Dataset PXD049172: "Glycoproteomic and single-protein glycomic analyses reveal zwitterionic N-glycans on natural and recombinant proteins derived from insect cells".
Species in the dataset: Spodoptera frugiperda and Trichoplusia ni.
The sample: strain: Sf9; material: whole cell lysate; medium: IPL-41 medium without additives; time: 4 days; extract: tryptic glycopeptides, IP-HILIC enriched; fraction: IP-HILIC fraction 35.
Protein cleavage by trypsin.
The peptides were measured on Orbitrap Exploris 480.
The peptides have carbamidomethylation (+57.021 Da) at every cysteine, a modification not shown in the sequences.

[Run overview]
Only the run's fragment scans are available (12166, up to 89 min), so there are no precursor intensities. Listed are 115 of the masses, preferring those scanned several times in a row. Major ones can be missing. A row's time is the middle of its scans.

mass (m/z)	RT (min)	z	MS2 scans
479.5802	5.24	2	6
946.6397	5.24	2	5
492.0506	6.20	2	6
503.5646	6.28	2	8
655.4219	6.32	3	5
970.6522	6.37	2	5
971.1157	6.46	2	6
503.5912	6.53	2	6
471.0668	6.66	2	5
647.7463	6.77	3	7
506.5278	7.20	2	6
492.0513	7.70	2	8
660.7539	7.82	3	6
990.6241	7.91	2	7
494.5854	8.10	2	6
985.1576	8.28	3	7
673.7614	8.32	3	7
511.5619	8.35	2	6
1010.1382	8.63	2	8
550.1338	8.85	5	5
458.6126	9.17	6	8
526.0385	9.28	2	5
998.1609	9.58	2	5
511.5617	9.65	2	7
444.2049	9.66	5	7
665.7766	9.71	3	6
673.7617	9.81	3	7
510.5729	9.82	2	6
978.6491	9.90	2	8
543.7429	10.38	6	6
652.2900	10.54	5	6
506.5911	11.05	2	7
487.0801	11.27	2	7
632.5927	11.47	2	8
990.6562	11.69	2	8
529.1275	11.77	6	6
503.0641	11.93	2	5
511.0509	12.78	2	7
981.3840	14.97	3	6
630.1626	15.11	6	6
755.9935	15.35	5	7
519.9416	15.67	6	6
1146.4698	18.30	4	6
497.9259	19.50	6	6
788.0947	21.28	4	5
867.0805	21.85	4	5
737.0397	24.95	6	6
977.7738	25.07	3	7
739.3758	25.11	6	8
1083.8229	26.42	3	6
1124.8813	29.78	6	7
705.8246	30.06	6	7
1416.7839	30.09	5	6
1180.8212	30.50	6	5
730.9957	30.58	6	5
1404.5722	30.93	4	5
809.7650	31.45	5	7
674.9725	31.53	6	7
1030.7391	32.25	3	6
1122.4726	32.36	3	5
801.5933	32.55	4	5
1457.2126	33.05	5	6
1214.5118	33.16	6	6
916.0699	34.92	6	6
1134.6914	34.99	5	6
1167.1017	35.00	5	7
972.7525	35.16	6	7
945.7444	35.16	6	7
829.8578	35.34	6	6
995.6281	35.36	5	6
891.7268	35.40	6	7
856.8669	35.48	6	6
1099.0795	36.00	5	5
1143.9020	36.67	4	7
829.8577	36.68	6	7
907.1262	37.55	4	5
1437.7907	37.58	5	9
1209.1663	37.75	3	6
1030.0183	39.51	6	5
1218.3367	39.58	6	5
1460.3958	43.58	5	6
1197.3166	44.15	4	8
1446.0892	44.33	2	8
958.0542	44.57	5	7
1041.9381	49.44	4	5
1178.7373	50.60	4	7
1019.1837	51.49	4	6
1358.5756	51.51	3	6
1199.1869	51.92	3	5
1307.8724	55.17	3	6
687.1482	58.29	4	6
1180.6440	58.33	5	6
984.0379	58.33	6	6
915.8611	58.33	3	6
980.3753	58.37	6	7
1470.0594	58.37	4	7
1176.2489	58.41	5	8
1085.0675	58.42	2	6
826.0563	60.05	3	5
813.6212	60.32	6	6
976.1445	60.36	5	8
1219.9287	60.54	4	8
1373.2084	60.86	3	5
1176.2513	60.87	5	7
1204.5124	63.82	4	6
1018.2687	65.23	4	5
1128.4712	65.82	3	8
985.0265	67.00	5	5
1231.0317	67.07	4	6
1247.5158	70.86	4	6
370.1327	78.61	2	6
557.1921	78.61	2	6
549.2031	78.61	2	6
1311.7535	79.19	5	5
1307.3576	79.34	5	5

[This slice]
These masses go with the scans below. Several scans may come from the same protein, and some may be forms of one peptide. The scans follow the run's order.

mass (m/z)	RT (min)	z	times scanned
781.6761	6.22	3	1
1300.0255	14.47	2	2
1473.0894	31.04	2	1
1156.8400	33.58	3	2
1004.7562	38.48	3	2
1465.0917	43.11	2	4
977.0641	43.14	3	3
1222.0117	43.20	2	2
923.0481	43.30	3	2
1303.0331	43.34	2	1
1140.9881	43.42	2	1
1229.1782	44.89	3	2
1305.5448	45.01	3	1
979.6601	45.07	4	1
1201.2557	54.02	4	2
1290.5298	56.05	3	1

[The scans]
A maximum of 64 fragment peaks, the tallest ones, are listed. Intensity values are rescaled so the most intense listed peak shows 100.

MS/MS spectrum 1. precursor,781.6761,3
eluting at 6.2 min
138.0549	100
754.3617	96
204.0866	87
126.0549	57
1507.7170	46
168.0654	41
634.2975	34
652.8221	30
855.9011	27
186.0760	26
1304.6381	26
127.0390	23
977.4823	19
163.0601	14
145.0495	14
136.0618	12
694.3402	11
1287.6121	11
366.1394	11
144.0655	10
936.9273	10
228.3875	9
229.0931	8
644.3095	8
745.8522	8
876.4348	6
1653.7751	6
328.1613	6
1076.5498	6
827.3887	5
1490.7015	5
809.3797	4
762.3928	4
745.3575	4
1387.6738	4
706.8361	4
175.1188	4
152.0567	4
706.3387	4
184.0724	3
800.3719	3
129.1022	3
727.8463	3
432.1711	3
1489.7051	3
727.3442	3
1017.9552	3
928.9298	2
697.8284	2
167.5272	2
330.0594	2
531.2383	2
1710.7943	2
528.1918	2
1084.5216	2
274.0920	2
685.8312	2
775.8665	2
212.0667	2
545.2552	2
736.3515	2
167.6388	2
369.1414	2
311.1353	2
Potential peptides: {"NN[Glycan:HexNAc2Hex3Fuc1]VTNKPCTTR": 0.90}
Source protein: Cytokine receptor (LOC118281769, A0A9R0ETD7)
Fragment annotation:
138.05: HexNAc fragment
144.07: HexNAc fragment
168.07: HexNAc-2H2O
175.12: y1
186.08: HexNAc-H2O
204.09: HexNAc
212.07: b2-NH3
229.09: b2
311.14: b3-NH3
328.16: b3
366.14: HexHexNAc
528.19: Hex2HexNAc
634.30: y5
652.82: Y0 2+
754.36: Y1 2+
762.39: y6
827.39: Y1+Fuc 2+
855.90: Y2 2+
876.43: y7
928.93: Y2+Fuc 2+
936.93: Y3 2+
977.48: y8
1017.96: Y4 2+
1076.55: y9
1304.64: Y0
1507.72: Y1
1653.78: Y1+Fuc
1710.79: Y2

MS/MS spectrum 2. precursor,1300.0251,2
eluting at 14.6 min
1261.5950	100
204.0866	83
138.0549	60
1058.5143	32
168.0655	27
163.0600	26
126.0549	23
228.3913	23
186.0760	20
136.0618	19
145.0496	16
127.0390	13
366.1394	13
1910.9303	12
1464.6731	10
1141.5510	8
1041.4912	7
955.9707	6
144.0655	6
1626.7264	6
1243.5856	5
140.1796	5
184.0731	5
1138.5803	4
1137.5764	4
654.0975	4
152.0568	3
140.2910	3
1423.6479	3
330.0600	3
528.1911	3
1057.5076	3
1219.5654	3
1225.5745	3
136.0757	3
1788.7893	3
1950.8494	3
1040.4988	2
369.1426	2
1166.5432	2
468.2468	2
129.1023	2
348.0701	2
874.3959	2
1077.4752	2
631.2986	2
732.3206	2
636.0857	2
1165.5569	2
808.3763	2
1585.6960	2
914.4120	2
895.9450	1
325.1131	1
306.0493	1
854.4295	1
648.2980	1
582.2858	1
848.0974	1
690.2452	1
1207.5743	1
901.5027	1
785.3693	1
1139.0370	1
Potential peptides: {"LAYEN[Glycan:HexNAc2Hex7]GTYK": 0.90}
Source protein: Cytokine receptor (LOC118281769, A0A9R0ETD7)
Fragment annotation:
129.10: y1-H2O
136.08: imm Y
138.05: HexNAc fragment
144.07: HexNAc fragment
168.07: HexNAc-2H2O
186.08: HexNAc-H2O
204.09: HexNAc
366.14: HexHexNAc
468.25: y4
528.19: Hex2HexNAc
582.29: y5
631.30: Y1 2+
648.30: b6
732.32: b7-NH3
874.40: y7
1058.51: Y0
1261.60: Y1
1464.67: Y2
1626.73: Y3
1788.79: Y4
1950.85: Y5

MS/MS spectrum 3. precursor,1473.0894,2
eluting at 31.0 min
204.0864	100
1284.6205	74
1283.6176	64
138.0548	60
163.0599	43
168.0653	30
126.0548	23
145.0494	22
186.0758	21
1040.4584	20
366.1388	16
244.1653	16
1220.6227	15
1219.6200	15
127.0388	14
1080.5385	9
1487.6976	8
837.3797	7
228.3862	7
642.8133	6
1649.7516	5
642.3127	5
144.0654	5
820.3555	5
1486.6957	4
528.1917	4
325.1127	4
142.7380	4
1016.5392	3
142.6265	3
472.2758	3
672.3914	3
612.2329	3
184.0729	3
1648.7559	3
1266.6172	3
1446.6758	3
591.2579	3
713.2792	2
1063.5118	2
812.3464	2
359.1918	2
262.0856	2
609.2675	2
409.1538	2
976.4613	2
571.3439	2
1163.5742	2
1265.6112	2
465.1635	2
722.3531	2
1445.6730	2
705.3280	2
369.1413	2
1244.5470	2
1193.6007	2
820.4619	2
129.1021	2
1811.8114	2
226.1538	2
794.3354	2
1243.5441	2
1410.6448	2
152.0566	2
Potential peptides: {"M[Oxidation]N[Glycan:HexNAc2Hex9]FTVLDPK": 0.90}
Source protein: Cytokine receptor (LOC118281769, A0A9R0ETD7)
Fragment annotation:
129.10: y1-H2O
138.05: HexNAc fragment
144.07: HexNAc fragment
168.07: HexNAc-2H2O
186.08: HexNAc-H2O
204.09: HexNAc
226.15: y2-H2O
244.17: y2
262.09: b2
359.19: y3
366.14: HexHexNAc
409.15: b3
472.28: y4
528.19: Hex2HexNAc
571.34: y5
591.26: b5-H2O
609.27: b5
642.31: Y1 2+
642.81: Y1 2+ isotope
672.39: y6
705.33: b6-NH3
722.35: b6
820.36: b7-NH3
837.38: b7
1080.54: Y0
1283.62: Y1
1284.62: Y1 isotope
1486.70: Y2
1487.70: Y2 isotope
1648.76: Y3
1649.75: Y3 isotope

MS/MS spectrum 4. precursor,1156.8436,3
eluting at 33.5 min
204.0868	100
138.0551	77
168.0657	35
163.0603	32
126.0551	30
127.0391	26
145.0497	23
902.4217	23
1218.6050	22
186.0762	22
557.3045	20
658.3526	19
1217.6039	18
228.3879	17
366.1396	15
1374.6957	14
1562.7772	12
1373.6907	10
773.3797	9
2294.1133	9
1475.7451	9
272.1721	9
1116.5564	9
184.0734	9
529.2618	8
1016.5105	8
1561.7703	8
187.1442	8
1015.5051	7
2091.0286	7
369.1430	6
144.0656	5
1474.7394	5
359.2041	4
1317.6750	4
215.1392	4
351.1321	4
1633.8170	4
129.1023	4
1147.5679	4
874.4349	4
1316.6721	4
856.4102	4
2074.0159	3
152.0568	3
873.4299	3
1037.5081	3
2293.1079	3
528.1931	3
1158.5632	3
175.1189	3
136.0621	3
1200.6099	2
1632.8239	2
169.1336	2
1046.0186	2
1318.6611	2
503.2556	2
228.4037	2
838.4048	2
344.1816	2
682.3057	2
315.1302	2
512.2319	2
Potential peptides: not identified

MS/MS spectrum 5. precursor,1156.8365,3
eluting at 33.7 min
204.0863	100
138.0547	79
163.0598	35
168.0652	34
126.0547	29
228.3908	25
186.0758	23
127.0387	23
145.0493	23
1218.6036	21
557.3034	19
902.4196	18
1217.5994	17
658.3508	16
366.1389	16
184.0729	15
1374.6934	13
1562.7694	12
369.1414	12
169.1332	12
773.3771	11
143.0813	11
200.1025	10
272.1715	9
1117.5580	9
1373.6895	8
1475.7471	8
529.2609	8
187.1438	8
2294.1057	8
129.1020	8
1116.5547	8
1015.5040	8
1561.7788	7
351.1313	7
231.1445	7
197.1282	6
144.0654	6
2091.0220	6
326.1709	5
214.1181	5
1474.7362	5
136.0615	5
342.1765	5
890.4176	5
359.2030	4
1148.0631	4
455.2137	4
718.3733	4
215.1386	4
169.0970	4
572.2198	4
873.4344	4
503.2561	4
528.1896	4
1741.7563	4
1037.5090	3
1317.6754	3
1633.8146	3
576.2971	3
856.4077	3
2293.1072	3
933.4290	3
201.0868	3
Potential peptides: unidentified

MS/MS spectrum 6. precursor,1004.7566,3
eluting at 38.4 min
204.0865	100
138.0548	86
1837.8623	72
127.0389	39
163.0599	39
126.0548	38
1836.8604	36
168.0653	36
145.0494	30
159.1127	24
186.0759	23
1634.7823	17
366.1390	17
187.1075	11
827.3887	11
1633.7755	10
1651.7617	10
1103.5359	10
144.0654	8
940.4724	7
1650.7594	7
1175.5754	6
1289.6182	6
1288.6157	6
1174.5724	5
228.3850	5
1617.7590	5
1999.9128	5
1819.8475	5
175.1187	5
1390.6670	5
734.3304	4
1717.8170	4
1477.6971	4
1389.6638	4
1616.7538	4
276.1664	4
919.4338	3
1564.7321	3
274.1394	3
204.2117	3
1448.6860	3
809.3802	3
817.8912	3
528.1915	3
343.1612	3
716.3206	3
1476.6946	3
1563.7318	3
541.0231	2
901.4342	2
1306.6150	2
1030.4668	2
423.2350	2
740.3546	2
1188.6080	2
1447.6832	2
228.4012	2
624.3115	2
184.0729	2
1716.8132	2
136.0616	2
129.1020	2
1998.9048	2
Potential peptides: {"SVSSSTNAYISN[Glycan:HexNAc2Hex6]FTR": 0.90}
Source protein: Glycosylated lysosomal membrane protein A (LOC118274144, A0A9R0DBY8)
Fragment annotation:
138.05: HexNAc fragment
144.07: HexNAc fragment
159.11: a2
168.07: HexNAc-2H2O
175.12: y1
186.08: HexNAc-H2O
187.11: b2
204.09: HexNAc
274.14: b3
276.17: y2
343.16: b4-H2O
366.14: HexHexNAc
423.24: y3
528.19: Hex2HexNAc
624.31: y5
716.32: b8-H2O
734.33: b8
1447.68: y13
1448.69: y13 isotope
1633.78: Y0
1634.78: Y0 isotope
1836.86: Y1
1837.86: Y1 isotope

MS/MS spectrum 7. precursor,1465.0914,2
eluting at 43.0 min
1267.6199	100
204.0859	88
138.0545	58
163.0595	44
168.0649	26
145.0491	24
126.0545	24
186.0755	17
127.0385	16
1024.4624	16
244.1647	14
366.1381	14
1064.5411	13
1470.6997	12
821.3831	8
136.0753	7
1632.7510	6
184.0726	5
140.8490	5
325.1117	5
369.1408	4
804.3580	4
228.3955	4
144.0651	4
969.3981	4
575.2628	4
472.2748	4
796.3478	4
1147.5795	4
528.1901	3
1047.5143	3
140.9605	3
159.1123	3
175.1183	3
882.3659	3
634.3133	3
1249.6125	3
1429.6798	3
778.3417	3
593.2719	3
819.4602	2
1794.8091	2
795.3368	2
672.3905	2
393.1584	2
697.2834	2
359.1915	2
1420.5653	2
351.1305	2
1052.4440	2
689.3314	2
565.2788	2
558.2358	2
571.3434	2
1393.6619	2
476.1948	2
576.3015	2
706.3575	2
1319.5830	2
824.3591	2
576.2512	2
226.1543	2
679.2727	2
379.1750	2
Potential peptides: {"MN[Glycan:HexNAc2Hex9]FTVLDPK": 0.90}
Source protein: Cytokine receptor (LOC118281769, A0A9R0ETD7)
Fragment annotation:
138.05: HexNAc fragment
144.07: HexNAc fragment
168.06: HexNAc-2H2O
186.08: HexNAc-H2O
204.09: HexNAc
226.15: y2-H2O
244.16: y2
359.19: y3
366.14: HexHexNAc
393.16: b3
472.27: y4
476.19: b4-H2O
528.19: Hex2HexNAc
565.28: a5
571.34: y5
575.26: b5-H2O
576.25: b5-NH3
593.27: b5
634.31: Y1 2+
672.39: y6
689.33: b6-NH3
706.36: b6
804.36: b7-NH3
819.46: y7
821.38: b7
1064.54: Y0
1267.62: Y1
1470.70: Y2
1632.75: Y3
1794.81: Y4

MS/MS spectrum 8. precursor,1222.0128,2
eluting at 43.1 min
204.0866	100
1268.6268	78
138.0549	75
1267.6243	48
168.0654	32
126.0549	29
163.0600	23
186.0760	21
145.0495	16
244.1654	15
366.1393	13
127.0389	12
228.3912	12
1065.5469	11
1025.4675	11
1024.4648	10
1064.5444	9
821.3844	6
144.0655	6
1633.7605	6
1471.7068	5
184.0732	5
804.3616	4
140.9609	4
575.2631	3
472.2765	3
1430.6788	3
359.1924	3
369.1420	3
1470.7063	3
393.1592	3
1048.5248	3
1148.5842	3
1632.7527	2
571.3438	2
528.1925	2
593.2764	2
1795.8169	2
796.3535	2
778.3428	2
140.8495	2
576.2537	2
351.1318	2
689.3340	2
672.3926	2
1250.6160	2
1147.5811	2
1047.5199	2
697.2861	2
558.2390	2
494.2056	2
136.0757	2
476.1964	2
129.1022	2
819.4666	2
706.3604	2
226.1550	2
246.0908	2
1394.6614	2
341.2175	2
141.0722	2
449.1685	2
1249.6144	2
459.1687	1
Potential peptides: {"MN[Glycan:HexNAc2Hex6]FTVLDPK": 0.90}
Source protein: Cytokine receptor (LOC118281769, A0A9R0ETD7)
Fragment annotation:
129.10: y1-H2O
138.05: HexNAc fragment
144.07: HexNAc fragment
168.07: HexNAc-2H2O
186.08: HexNAc-H2O
204.09: HexNAc
226.16: y2-H2O
244.17: y2
246.09: b2
359.19: y3
366.14: HexHexNAc
393.16: b3
472.28: y4
476.20: b4-H2O
494.21: b4
528.19: Hex2HexNAc
571.34: y5
575.26: b5-H2O
576.25: b5-NH3
593.28: b5
672.39: y6
689.33: b6-NH3
706.36: b6
804.36: b7-NH3
819.47: y7
821.38: b7
1064.54: Y0
1065.55: Y0 isotope
1267.62: Y1
1470.71: Y2
1632.75: Y3

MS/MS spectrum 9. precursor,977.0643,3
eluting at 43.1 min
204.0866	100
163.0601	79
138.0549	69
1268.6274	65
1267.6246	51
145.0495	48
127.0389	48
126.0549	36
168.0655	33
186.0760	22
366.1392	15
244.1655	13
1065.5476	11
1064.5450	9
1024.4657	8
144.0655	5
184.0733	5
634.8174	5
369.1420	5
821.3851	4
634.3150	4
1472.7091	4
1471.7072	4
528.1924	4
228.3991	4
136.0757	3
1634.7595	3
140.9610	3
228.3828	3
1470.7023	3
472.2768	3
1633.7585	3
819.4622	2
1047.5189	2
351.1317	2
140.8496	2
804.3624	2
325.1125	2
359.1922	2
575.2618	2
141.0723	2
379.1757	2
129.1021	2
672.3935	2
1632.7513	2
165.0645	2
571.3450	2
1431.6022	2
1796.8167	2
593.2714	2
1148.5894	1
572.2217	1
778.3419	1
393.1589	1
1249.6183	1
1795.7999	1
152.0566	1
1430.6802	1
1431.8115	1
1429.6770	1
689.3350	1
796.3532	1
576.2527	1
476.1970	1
Potential peptides: {"MN[Glycan:HexNAc2Hex9]FTVLDPK": 0.90}
Source protein: Cytokine receptor (LOC118281769, A0A9R0ETD7)
Fragment annotation:
129.10: y1-H2O
138.05: HexNAc fragment
144.07: HexNAc fragment
168.07: HexNAc-2H2O
186.08: HexNAc-H2O
204.09: HexNAc
244.17: y2
359.19: y3
366.14: HexHexNAc
393.16: b3
472.28: y4
476.20: b4-H2O
528.19: Hex2HexNAc
571.35: y5
575.26: b5-H2O
576.25: b5-NH3
593.27: b5
634.32: Y1 2+
634.82: Y1 2+ isotope
672.39: y6
689.34: b6-NH3
804.36: b7-NH3
819.46: y7
821.39: b7
1064.55: Y0
1065.55: Y0 isotope
1267.62: Y1
1268.63: Y1 isotope
1470.70: Y2
1471.71: Y2 isotope
1472.71: Y2 2nd isotope
1632.75: Y3
1633.76: Y3 isotope
1634.76: Y3 2nd isotope

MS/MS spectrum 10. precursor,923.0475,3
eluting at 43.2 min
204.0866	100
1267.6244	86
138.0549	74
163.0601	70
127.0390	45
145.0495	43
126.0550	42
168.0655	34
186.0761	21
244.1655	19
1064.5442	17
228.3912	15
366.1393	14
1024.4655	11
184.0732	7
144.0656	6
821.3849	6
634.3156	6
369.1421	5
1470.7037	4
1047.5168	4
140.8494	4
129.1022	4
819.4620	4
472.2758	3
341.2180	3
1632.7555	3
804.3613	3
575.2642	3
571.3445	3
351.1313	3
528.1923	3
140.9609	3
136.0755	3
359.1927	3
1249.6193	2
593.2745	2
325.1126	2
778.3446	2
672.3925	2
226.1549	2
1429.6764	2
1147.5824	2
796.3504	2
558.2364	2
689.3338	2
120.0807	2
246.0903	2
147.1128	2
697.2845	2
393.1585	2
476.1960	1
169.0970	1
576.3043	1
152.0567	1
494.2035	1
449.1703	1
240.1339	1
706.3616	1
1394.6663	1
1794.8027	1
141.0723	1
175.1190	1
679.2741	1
Potential peptides: {"MN[Glycan:HexNAc2Hex8]FTVLDPK": 0.90}
Source protein: Cytokine receptor (LOC118281769, A0A9R0ETD7)
Fragment annotation:
120.08: imm F
129.10: y1-H2O
138.05: HexNAc fragment
144.07: HexNAc fragment
147.11: y1
168.07: HexNAc-2H2O
186.08: HexNAc-H2O
204.09: HexNAc
226.15: y2-H2O
244.17: y2
246.09: b2
359.19: y3
366.14: HexHexNAc
393.16: b3
472.28: y4
476.20: b4-H2O
494.20: b4
528.19: Hex2HexNAc
571.34: y5
575.26: b5-H2O
593.27: b5
634.32: Y1 2+
672.39: y6
689.33: b6-NH3
706.36: b6
804.36: b7-NH3
819.46: y7
821.38: b7
1064.54: Y0
1267.62: Y1
1470.70: Y2
1632.76: Y3
1794.80: Y4

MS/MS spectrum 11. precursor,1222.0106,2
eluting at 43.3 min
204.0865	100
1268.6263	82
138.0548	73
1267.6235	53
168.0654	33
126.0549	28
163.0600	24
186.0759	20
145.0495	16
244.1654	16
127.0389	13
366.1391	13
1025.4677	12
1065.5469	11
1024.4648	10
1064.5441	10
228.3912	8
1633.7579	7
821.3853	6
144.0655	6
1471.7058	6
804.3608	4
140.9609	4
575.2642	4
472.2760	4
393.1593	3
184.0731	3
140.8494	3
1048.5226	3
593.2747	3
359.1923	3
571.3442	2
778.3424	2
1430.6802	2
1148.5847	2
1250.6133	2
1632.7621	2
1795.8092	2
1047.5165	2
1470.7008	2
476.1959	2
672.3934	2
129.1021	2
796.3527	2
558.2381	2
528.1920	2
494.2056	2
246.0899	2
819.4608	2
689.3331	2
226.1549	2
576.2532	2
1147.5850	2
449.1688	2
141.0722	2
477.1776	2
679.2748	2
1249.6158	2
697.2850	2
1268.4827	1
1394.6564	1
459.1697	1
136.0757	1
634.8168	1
Potential peptides: {"MN[Glycan:HexNAc2Hex6]FTVLDPK": 0.90}
Source protein: Cytokine receptor (LOC118281769, A0A9R0ETD7)
Fragment annotation:
129.10: y1-H2O
138.05: HexNAc fragment
144.07: HexNAc fragment
168.07: HexNAc-2H2O
186.08: HexNAc-H2O
204.09: HexNAc
226.15: y2-H2O
244.17: y2
246.09: b2
359.19: y3
366.14: HexHexNAc
393.16: b3
472.28: y4
476.20: b4-H2O
477.18: b4-NH3
494.21: b4
528.19: Hex2HexNAc
571.34: y5
575.26: b5-H2O
576.25: b5-NH3
593.27: b5
672.39: y6
689.33: b6-NH3
804.36: b7-NH3
819.46: y7
821.39: b7
1064.54: Y0
1065.55: Y0 isotope
1267.62: Y1
1268.63: Y1 isotope
1470.70: Y2
1632.76: Y3

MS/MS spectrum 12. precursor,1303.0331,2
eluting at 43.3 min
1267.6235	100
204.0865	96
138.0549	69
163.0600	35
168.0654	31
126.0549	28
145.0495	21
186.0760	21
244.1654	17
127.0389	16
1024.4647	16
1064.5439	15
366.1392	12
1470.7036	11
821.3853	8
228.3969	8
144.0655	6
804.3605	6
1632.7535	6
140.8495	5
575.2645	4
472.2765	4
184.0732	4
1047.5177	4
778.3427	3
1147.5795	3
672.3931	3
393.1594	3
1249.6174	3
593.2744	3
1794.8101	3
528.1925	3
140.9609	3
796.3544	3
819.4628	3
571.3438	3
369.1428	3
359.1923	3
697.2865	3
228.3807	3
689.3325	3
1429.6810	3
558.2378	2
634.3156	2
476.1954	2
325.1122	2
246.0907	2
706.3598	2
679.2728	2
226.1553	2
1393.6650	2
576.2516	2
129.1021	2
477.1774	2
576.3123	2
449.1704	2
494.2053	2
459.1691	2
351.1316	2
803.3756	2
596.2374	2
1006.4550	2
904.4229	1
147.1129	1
Potential peptides: {"MN[Glycan:HexNAc2Hex7]FTVLDPK": 0.90}
Source protein: Cytokine receptor (LOC118281769, A0A9R0ETD7)
Fragment annotation:
129.10: y1-H2O
138.05: HexNAc fragment
144.07: HexNAc fragment
147.11: y1
168.07: HexNAc-2H2O
186.08: HexNAc-H2O
204.09: HexNAc
226.16: y2-H2O
244.17: y2
246.09: b2
359.19: y3
366.14: HexHexNAc
393.16: b3
472.28: y4
476.20: b4-H2O
477.18: b4-NH3
494.21: b4
528.19: Hex2HexNAc
571.34: y5
575.26: b5-H2O
576.25: b5-NH3
593.27: b5
634.32: Y1 2+
672.39: y6
689.33: b6-NH3
706.36: b6
803.38: b7-H2O
804.36: b7-NH3
819.46: y7
821.39: b7
1064.54: Y0
1267.62: Y1
1470.70: Y2
1632.75: Y3
1794.81: Y4

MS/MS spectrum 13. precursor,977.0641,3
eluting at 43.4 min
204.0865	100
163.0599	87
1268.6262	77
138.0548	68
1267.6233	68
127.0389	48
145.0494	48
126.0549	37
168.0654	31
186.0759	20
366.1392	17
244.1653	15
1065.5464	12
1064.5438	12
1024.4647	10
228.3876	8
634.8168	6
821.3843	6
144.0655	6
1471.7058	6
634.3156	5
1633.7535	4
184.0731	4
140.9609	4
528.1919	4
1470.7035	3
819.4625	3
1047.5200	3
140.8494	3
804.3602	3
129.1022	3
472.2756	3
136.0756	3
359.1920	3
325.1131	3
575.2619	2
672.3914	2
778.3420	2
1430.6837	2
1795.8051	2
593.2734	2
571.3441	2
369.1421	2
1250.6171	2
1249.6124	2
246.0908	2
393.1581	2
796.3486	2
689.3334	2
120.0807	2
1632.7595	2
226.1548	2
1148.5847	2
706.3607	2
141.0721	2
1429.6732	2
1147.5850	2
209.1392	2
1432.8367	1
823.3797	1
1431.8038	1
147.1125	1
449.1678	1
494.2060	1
Potential peptides: {"MN[Glycan:HexNAc2Hex9]FTVLDPK": 0.90}
Source protein: Cytokine receptor (LOC118281769, A0A9R0ETD7)
Fragment annotation:
120.08: imm F
129.10: y1-H2O
138.05: HexNAc fragment
144.07: HexNAc fragment
147.11: y1
168.07: HexNAc-2H2O
186.08: HexNAc-H2O
204.09: HexNAc
226.15: y2-H2O
244.17: y2
246.09: b2
359.19: y3
366.14: HexHexNAc
393.16: b3
472.28: y4
494.21: b4
528.19: Hex2HexNAc
571.34: y5
575.26: b5-H2O
593.27: b5
634.32: Y1 2+
634.82: Y1 2+ isotope
672.39: y6
689.33: b6-NH3
706.36: b6
804.36: b7-NH3
819.46: y7
821.38: b7
1064.54: Y0
1065.55: Y0 isotope
1267.62: Y1
1268.63: Y1 isotope
1470.70: Y2
1471.71: Y2 isotope
1632.76: Y3

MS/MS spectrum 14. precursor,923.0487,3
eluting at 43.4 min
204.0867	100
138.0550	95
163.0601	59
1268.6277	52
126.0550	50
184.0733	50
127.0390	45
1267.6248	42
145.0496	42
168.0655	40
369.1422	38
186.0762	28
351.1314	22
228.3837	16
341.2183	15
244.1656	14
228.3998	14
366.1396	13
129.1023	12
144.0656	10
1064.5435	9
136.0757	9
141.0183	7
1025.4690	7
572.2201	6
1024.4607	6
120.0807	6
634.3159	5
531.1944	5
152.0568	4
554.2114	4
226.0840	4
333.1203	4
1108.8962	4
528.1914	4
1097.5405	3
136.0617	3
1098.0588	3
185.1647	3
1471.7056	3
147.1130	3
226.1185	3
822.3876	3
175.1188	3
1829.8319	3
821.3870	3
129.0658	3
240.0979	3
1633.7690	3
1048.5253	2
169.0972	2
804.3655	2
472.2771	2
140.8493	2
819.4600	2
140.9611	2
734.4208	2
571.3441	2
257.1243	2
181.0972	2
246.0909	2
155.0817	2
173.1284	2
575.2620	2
Potential peptides: {"MN[Glycan:HexNAc2Hex8]FTVLDPK": 0.90}
Source protein: Cytokine receptor (LOC118281769, A0A9R0ETD7)
Fragment annotation:
120.08: imm F
129.10: y1-H2O
138.06: HexNAc fragment
144.07: HexNAc fragment
147.11: y1
168.07: HexNAc-2H2O
186.08: HexNAc-H2O
204.09: HexNAc
244.17: y2
246.09: b2
366.14: HexHexNAc
472.28: y4
528.19: Hex2HexNAc
571.34: y5
575.26: b5-H2O
634.32: Y1 2+
804.37: b7-NH3
819.46: y7
821.39: b7
1064.54: Y0
1267.62: Y1
1268.63: Y1 isotope

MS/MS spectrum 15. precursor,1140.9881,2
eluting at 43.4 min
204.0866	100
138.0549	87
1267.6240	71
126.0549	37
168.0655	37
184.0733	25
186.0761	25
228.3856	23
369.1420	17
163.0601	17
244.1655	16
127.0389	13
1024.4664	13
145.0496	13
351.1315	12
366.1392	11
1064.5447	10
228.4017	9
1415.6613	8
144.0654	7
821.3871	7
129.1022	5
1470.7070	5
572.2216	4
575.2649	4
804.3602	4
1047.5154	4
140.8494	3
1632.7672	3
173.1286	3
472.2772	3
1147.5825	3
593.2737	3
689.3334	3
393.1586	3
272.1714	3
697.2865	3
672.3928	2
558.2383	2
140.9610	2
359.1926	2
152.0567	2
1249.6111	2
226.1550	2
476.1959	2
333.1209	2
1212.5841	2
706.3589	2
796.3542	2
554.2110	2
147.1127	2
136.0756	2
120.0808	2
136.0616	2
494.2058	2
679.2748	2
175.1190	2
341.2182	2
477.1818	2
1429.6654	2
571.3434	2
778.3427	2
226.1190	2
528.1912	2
Potential peptides: {"MN[Glycan:HexNAc2Hex5]FTVLDPK": 0.90}
Source protein: Cytokine receptor (LOC118281769, A0A9R0ETD7)
Fragment annotation:
120.08: imm F
129.10: y1-H2O
138.05: HexNAc fragment
144.07: HexNAc fragment
147.11: y1
168.07: HexNAc-2H2O
186.08: HexNAc-H2O
204.09: HexNAc
226.16: y2-H2O
244.17: y2
359.19: y3
366.14: HexHexNAc
393.16: b3
472.28: y4
476.20: b4-H2O
477.18: b4-NH3
494.21: b4
528.19: Hex2HexNAc
571.34: y5
575.26: b5-H2O
593.27: b5
672.39: y6
689.33: b6-NH3
706.36: b6
804.36: b7-NH3
821.39: b7
1064.54: Y0
1267.62: Y1
1470.71: Y2
1632.77: Y3

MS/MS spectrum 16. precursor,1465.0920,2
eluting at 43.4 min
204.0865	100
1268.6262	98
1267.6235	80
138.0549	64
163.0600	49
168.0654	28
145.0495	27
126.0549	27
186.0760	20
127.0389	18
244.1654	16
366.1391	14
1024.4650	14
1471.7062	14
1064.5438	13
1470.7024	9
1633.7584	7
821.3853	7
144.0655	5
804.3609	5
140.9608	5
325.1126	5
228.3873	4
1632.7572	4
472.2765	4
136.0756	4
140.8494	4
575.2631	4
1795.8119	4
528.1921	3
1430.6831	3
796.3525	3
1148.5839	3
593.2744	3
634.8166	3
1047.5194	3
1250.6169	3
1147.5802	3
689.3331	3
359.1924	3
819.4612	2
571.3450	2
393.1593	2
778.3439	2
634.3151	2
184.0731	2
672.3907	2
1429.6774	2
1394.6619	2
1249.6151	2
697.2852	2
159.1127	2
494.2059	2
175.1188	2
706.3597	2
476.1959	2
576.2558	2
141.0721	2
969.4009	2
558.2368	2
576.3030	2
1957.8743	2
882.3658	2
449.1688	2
Potential peptides: {"MN[Glycan:HexNAc2Hex9]FTVLDPK": 0.90}
Source protein: Cytokine receptor (LOC118281769, A0A9R0ETD7)
Fragment annotation:
138.05: HexNAc fragment
144.07: HexNAc fragment
168.07: HexNAc-2H2O
186.08: HexNAc-H2O
204.09: HexNAc
244.17: y2
359.19: y3
366.14: HexHexNAc
393.16: b3
472.28: y4
476.20: b4-H2O
494.21: b4
528.19: Hex2HexNAc
571.35: y5
575.26: b5-H2O
593.27: b5
634.32: Y1 2+
634.82: Y1 2+ isotope
672.39: y6
689.33: b6-NH3
706.36: b6
804.36: b7-NH3
819.46: y7
821.39: b7
1064.54: Y0
1267.62: Y1
1268.63: Y1 isotope
1470.70: Y2
1471.71: Y2 isotope
1632.76: Y3
1633.76: Y3 isotope

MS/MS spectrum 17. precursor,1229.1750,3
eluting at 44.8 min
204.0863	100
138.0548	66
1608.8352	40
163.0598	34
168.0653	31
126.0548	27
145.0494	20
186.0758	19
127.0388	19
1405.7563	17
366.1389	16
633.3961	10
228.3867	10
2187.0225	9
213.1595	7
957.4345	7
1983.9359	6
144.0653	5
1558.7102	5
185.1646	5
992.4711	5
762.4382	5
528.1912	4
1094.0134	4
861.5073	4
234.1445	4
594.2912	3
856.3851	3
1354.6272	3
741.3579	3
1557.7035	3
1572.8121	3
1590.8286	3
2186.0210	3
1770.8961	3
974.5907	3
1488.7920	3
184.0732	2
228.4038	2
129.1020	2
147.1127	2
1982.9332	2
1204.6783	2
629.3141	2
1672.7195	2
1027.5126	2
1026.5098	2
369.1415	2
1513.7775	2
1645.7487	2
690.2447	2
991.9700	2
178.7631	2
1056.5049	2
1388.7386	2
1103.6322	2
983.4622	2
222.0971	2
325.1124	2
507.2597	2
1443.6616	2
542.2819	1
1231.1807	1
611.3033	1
Potential peptides: {"VLVDDSPSN[Glycan:HexNAc2Hex8]VTDFSCISK": 0.90}
Source protein: Cytokine receptor (LOC118281769, A0A9R0ETD7)
Fragment annotation:
129.10: y1-H2O
138.05: HexNAc fragment
144.07: HexNAc fragment
147.11: y1
168.07: HexNAc-2H2O
185.16: a2
186.08: HexNAc-H2O
204.09: HexNAc
213.16: b2
234.14: y2
366.14: HexHexNAc
507.26: y4
528.19: Hex2HexNAc
542.28: b5
594.29: y5
611.30: b6-H2O
629.31: b6
741.36: y6
856.39: y7
957.43: y8
991.97: Y0 2+
1026.51: b10
1027.51: b10 isotope
1056.50: y9
1354.63: y12
1982.93: Y0
2186.02: Y1

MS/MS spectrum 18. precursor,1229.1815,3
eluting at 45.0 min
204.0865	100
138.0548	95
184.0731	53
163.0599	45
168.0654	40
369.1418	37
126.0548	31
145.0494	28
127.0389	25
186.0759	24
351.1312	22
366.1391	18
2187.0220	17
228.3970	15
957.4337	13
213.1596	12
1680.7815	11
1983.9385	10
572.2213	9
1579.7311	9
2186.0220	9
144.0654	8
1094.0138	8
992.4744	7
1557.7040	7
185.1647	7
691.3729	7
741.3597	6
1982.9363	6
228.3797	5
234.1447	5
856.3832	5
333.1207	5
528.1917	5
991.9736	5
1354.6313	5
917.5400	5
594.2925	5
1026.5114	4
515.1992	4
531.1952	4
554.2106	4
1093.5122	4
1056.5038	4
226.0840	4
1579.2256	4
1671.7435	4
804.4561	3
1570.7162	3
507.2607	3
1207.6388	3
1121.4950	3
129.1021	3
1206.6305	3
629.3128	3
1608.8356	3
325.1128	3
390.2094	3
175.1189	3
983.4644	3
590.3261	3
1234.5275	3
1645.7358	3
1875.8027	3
Potential peptides: {"VLVDDSPSN[Glycan:HexNAc2Hex8]VTDFSCISK": 0.90}
Source protein: Cytokine receptor (LOC118281769, A0A9R0ETD7)
Fragment annotation:
129.10: y1-H2O
138.05: HexNAc fragment
144.07: HexNAc fragment
168.07: HexNAc-2H2O
185.16: a2
186.08: HexNAc-H2O
204.09: HexNAc
213.16: b2
234.14: y2
366.14: HexHexNAc
507.26: y4
528.19: Hex2HexNAc
594.29: y5
629.31: b6
741.36: y6
856.38: y7
957.43: y8
991.97: Y0 2+
992.47: Y0 2+ isotope
1026.51: b10
1056.50: y9
1093.51: Y1 2+
1094.01: Y1 2+ isotope
1354.63: y12
1982.94: Y0
1983.94: Y0 isotope
2186.02: Y1
2187.02: Y1 isotope

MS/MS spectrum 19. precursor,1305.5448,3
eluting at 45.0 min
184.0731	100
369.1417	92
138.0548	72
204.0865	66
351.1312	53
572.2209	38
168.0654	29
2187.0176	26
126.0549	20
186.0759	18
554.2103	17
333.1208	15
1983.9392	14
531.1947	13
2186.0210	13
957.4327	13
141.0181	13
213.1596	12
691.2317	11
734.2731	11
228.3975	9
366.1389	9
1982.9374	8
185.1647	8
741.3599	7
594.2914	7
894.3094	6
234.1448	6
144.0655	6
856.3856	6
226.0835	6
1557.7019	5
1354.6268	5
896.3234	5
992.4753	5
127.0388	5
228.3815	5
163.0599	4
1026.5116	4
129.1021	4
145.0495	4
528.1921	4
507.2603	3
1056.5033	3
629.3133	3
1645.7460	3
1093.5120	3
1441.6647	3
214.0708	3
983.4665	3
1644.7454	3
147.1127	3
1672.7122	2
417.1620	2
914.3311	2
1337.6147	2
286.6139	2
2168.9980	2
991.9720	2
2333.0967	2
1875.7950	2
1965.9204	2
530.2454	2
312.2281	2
Potential peptides: {"VLVDDSPSNVTDFSCISK carrying about 1931 Da of N-glycan of unsettled composition, taking the precursor as the M+1 isotope peak": 0.90}
Source protein: Cytokine receptor (LOC118281769, A0A9R0ETD7)
Fragment annotation:
129.10: y1-H2O
138.05: HexNAc fragment
144.07: HexNAc fragment
147.11: y1
168.07: HexNAc-2H2O
185.16: a2
186.08: HexNAc-H2O
204.09: HexNAc
213.16: b2
234.14: y2
312.23: b3
366.14: HexHexNAc
417.16: VDDS internal
507.26: y4
528.19: Hex2HexNAc
594.29: y5
629.31: b6
741.36: y6
856.39: y7
957.43: y8
991.97: Y0 2+
992.48: Y0 2+ isotope
1026.51: b10
1056.50: y9
1093.51: Y1 2+
1337.61: y12-NH3
1354.63: y12
1441.66: y13
1982.94: Y0
1983.94: Y0 isotope
2186.02: Y1
2187.02: Y1 isotope

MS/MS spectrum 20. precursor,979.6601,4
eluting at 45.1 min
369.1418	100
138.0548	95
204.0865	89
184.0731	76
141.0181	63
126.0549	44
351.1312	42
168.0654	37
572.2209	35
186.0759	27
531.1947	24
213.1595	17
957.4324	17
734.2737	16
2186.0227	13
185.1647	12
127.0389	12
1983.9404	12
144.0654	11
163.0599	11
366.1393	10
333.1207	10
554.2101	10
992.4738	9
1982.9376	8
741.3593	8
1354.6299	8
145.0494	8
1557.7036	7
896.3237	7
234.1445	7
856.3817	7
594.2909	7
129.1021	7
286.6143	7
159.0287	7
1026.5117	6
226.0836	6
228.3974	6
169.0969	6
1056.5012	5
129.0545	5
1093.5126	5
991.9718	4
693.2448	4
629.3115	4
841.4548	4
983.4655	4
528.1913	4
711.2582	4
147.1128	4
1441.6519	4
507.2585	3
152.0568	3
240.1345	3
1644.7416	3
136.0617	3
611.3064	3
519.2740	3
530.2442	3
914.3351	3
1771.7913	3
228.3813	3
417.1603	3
Potential peptides: {"VLVDDSPSNVTDFSCISK with an N-glycan of about 1931 Da, composition not settled, taking the precursor as the M+2 isotope peak": 0.90}
Source protein: Cytokine receptor (LOC118281769, A0A9R0ETD7)
Fragment annotation:
129.10: y1-H2O
138.05: HexNAc fragment
144.07: HexNAc fragment
147.11: y1
168.07: HexNAc-2H2O
185.16: a2
186.08: HexNAc-H2O
204.09: HexNAc
213.16: b2
234.14: y2
366.14: HexHexNAc
417.16: VDDS internal
507.26: y4
528.19: Hex2HexNAc
594.29: y5
611.31: b6-H2O
629.31: b6
741.36: y6
856.38: y7
957.43: y8
991.97: Y0 2+
992.47: Y0 2+ isotope
1026.51: b10
1056.50: y9
1093.51: Y1 2+
1354.63: y12
1441.65: y13
1982.94: Y0
1983.94: Y0 isotope
2186.02: Y1

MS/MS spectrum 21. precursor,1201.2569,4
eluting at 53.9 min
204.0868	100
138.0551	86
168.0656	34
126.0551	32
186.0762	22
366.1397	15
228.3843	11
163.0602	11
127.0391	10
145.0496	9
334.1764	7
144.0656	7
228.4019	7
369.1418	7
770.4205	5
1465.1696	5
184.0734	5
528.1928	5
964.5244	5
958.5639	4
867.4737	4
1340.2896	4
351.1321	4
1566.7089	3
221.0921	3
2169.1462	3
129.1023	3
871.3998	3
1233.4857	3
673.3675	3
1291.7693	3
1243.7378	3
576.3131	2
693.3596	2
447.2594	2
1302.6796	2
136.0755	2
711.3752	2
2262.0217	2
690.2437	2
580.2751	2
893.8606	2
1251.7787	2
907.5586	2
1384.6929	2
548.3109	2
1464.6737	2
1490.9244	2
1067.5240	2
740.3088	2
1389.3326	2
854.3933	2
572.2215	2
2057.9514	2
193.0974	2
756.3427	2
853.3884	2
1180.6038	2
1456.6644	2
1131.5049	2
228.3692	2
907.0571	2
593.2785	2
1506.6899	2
Potential peptides: unknown

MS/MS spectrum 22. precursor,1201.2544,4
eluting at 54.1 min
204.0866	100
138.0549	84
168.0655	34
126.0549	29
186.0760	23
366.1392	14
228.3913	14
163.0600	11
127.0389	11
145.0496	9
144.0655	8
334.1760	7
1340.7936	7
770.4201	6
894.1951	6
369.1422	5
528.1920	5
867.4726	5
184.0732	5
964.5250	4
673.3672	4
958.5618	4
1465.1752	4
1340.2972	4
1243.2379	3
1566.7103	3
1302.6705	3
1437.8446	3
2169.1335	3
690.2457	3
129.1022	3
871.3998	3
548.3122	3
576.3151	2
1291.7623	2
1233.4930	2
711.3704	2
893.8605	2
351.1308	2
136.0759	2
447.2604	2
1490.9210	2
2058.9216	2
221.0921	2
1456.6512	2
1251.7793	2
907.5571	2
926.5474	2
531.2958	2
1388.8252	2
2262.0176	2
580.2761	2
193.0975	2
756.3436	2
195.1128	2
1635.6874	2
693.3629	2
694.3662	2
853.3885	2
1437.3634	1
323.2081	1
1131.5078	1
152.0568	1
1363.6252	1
Potential peptides: no reliable match

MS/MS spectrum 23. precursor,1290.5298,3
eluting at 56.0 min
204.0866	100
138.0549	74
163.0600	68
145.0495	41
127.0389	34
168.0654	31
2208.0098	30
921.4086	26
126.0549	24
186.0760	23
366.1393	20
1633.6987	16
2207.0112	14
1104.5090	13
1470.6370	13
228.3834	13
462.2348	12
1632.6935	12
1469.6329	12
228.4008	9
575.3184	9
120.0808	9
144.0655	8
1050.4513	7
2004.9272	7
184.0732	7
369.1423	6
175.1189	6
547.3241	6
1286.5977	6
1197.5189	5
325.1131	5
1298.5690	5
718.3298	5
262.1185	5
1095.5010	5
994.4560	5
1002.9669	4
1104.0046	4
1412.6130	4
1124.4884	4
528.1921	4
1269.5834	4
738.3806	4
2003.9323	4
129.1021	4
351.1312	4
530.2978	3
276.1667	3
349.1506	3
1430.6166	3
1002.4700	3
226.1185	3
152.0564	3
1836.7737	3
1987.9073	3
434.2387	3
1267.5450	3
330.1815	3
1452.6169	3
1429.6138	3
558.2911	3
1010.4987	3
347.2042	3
Potential peptides: {"LSFNIYGNTFEPCN[Glycan:HexNAc2Hex9]ATR at M+1": 0.90}
Source protein: Cytokine receptor (LOC118281769, A0A9R0ETD7)
Fragment annotation:
120.08: imm F
138.05: HexNAc fragment
144.07: HexNAc fragment
168.07: HexNAc-2H2O
175.12: y1
186.08: HexNAc-H2O
204.09: HexNAc
262.12: FN internal
276.17: y2
330.18: b3-H2O
347.20: y3
349.15: SFN internal
366.14: HexHexNAc
434.24: a4
462.23: b4
528.19: Hex2HexNAc
547.32: a5
558.29: b5-NH3
575.32: b5
718.33: y6
738.38: b6
1002.47: Y0 2+
1002.97: Y0 2+ isotope
1010.50: b9
1095.50: y9
1104.00: Y1 2+
1104.51: Y1 2+ isotope
1269.58: b11-NH3
1286.60: b11
1429.61: y12
1430.62: y12 isotope
2003.93: Y0
2004.93: Y0 isotope
2207.01: Y1
2208.01: Y1 isotope

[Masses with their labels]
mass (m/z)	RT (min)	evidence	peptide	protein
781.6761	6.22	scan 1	NN[Glycan:HexNAc2Hex3Fuc1]VTNKPCTTR	Cytokine receptor (A0A9R0ETD7)
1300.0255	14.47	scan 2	LAYEN[Glycan:HexNAc2Hex7]GTYK	Cytokine receptor (A0A9R0ETD7)
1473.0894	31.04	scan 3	M[Oxidation]N[Glycan:HexNAc2Hex9]FTVLDPK	Cytokine receptor (A0A9R0ETD7)
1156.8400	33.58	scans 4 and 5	unlabelled	-
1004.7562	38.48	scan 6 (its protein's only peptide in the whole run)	SVSSSTNAYISN[Glycan:HexNAc2Hex6]FTR	Glycosylated lysosomal membrane protein A (A0A9R0DBY8) (rests on one peptide)
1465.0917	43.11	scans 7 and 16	MN[Glycan:HexNAc2Hex9]FTVLDPK	Cytokine receptor (A0A9R0ETD7)
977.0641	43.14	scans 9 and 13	MN[Glycan:HexNAc2Hex9]FTVLDPK	Cytokine receptor (A0A9R0ETD7)
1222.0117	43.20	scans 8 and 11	MN[Glycan:HexNAc2Hex6]FTVLDPK	Cytokine receptor (A0A9R0ETD7)
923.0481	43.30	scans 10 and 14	MN[Glycan:HexNAc2Hex8]FTVLDPK	Cytokine receptor (A0A9R0ETD7)
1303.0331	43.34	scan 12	MN[Glycan:HexNAc2Hex7]FTVLDPK	Cytokine receptor (A0A9R0ETD7)
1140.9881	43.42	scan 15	MN[Glycan:HexNAc2Hex5]FTVLDPK	Cytokine receptor (A0A9R0ETD7)
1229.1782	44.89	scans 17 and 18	VLVDDSPSN[Glycan:HexNAc2Hex8]VTDFSCISK	Cytokine receptor (A0A9R0ETD7)
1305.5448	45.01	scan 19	VLVDDSPSNVTDFSCISK with an N-glycan of about 1931 Da, composition not settled, taking the precursor as the M+1 isotope peak	Cytokine receptor (A0A9R0ETD7)
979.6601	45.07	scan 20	VLVDDSPSNVTDFSCISK plus an N-glycan near 1931 Da; its composition is open, taking the precursor as the M+2 isotope peak	Cytokine receptor (A0A9R0ETD7)
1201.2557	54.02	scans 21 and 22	unlabelled	-
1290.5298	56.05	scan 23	LSFNIYGNTFEPCN[Glycan:HexNAc2Hex9]ATR at M+1	Cytokine receptor (A0A9R0ETD7)

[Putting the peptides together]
- Scans 1, 2, 3, 7, 8, 9, 10, 11, 12, 13, 14, 15, 16, 17, 18, 19, 20 and 23: 5 peptides of Cytokine receptor (LOC118281769, A0A9R0ETD7). These scans cover residues 117-145, 167-183, 460-468 and 497-505 of its 1265 residues.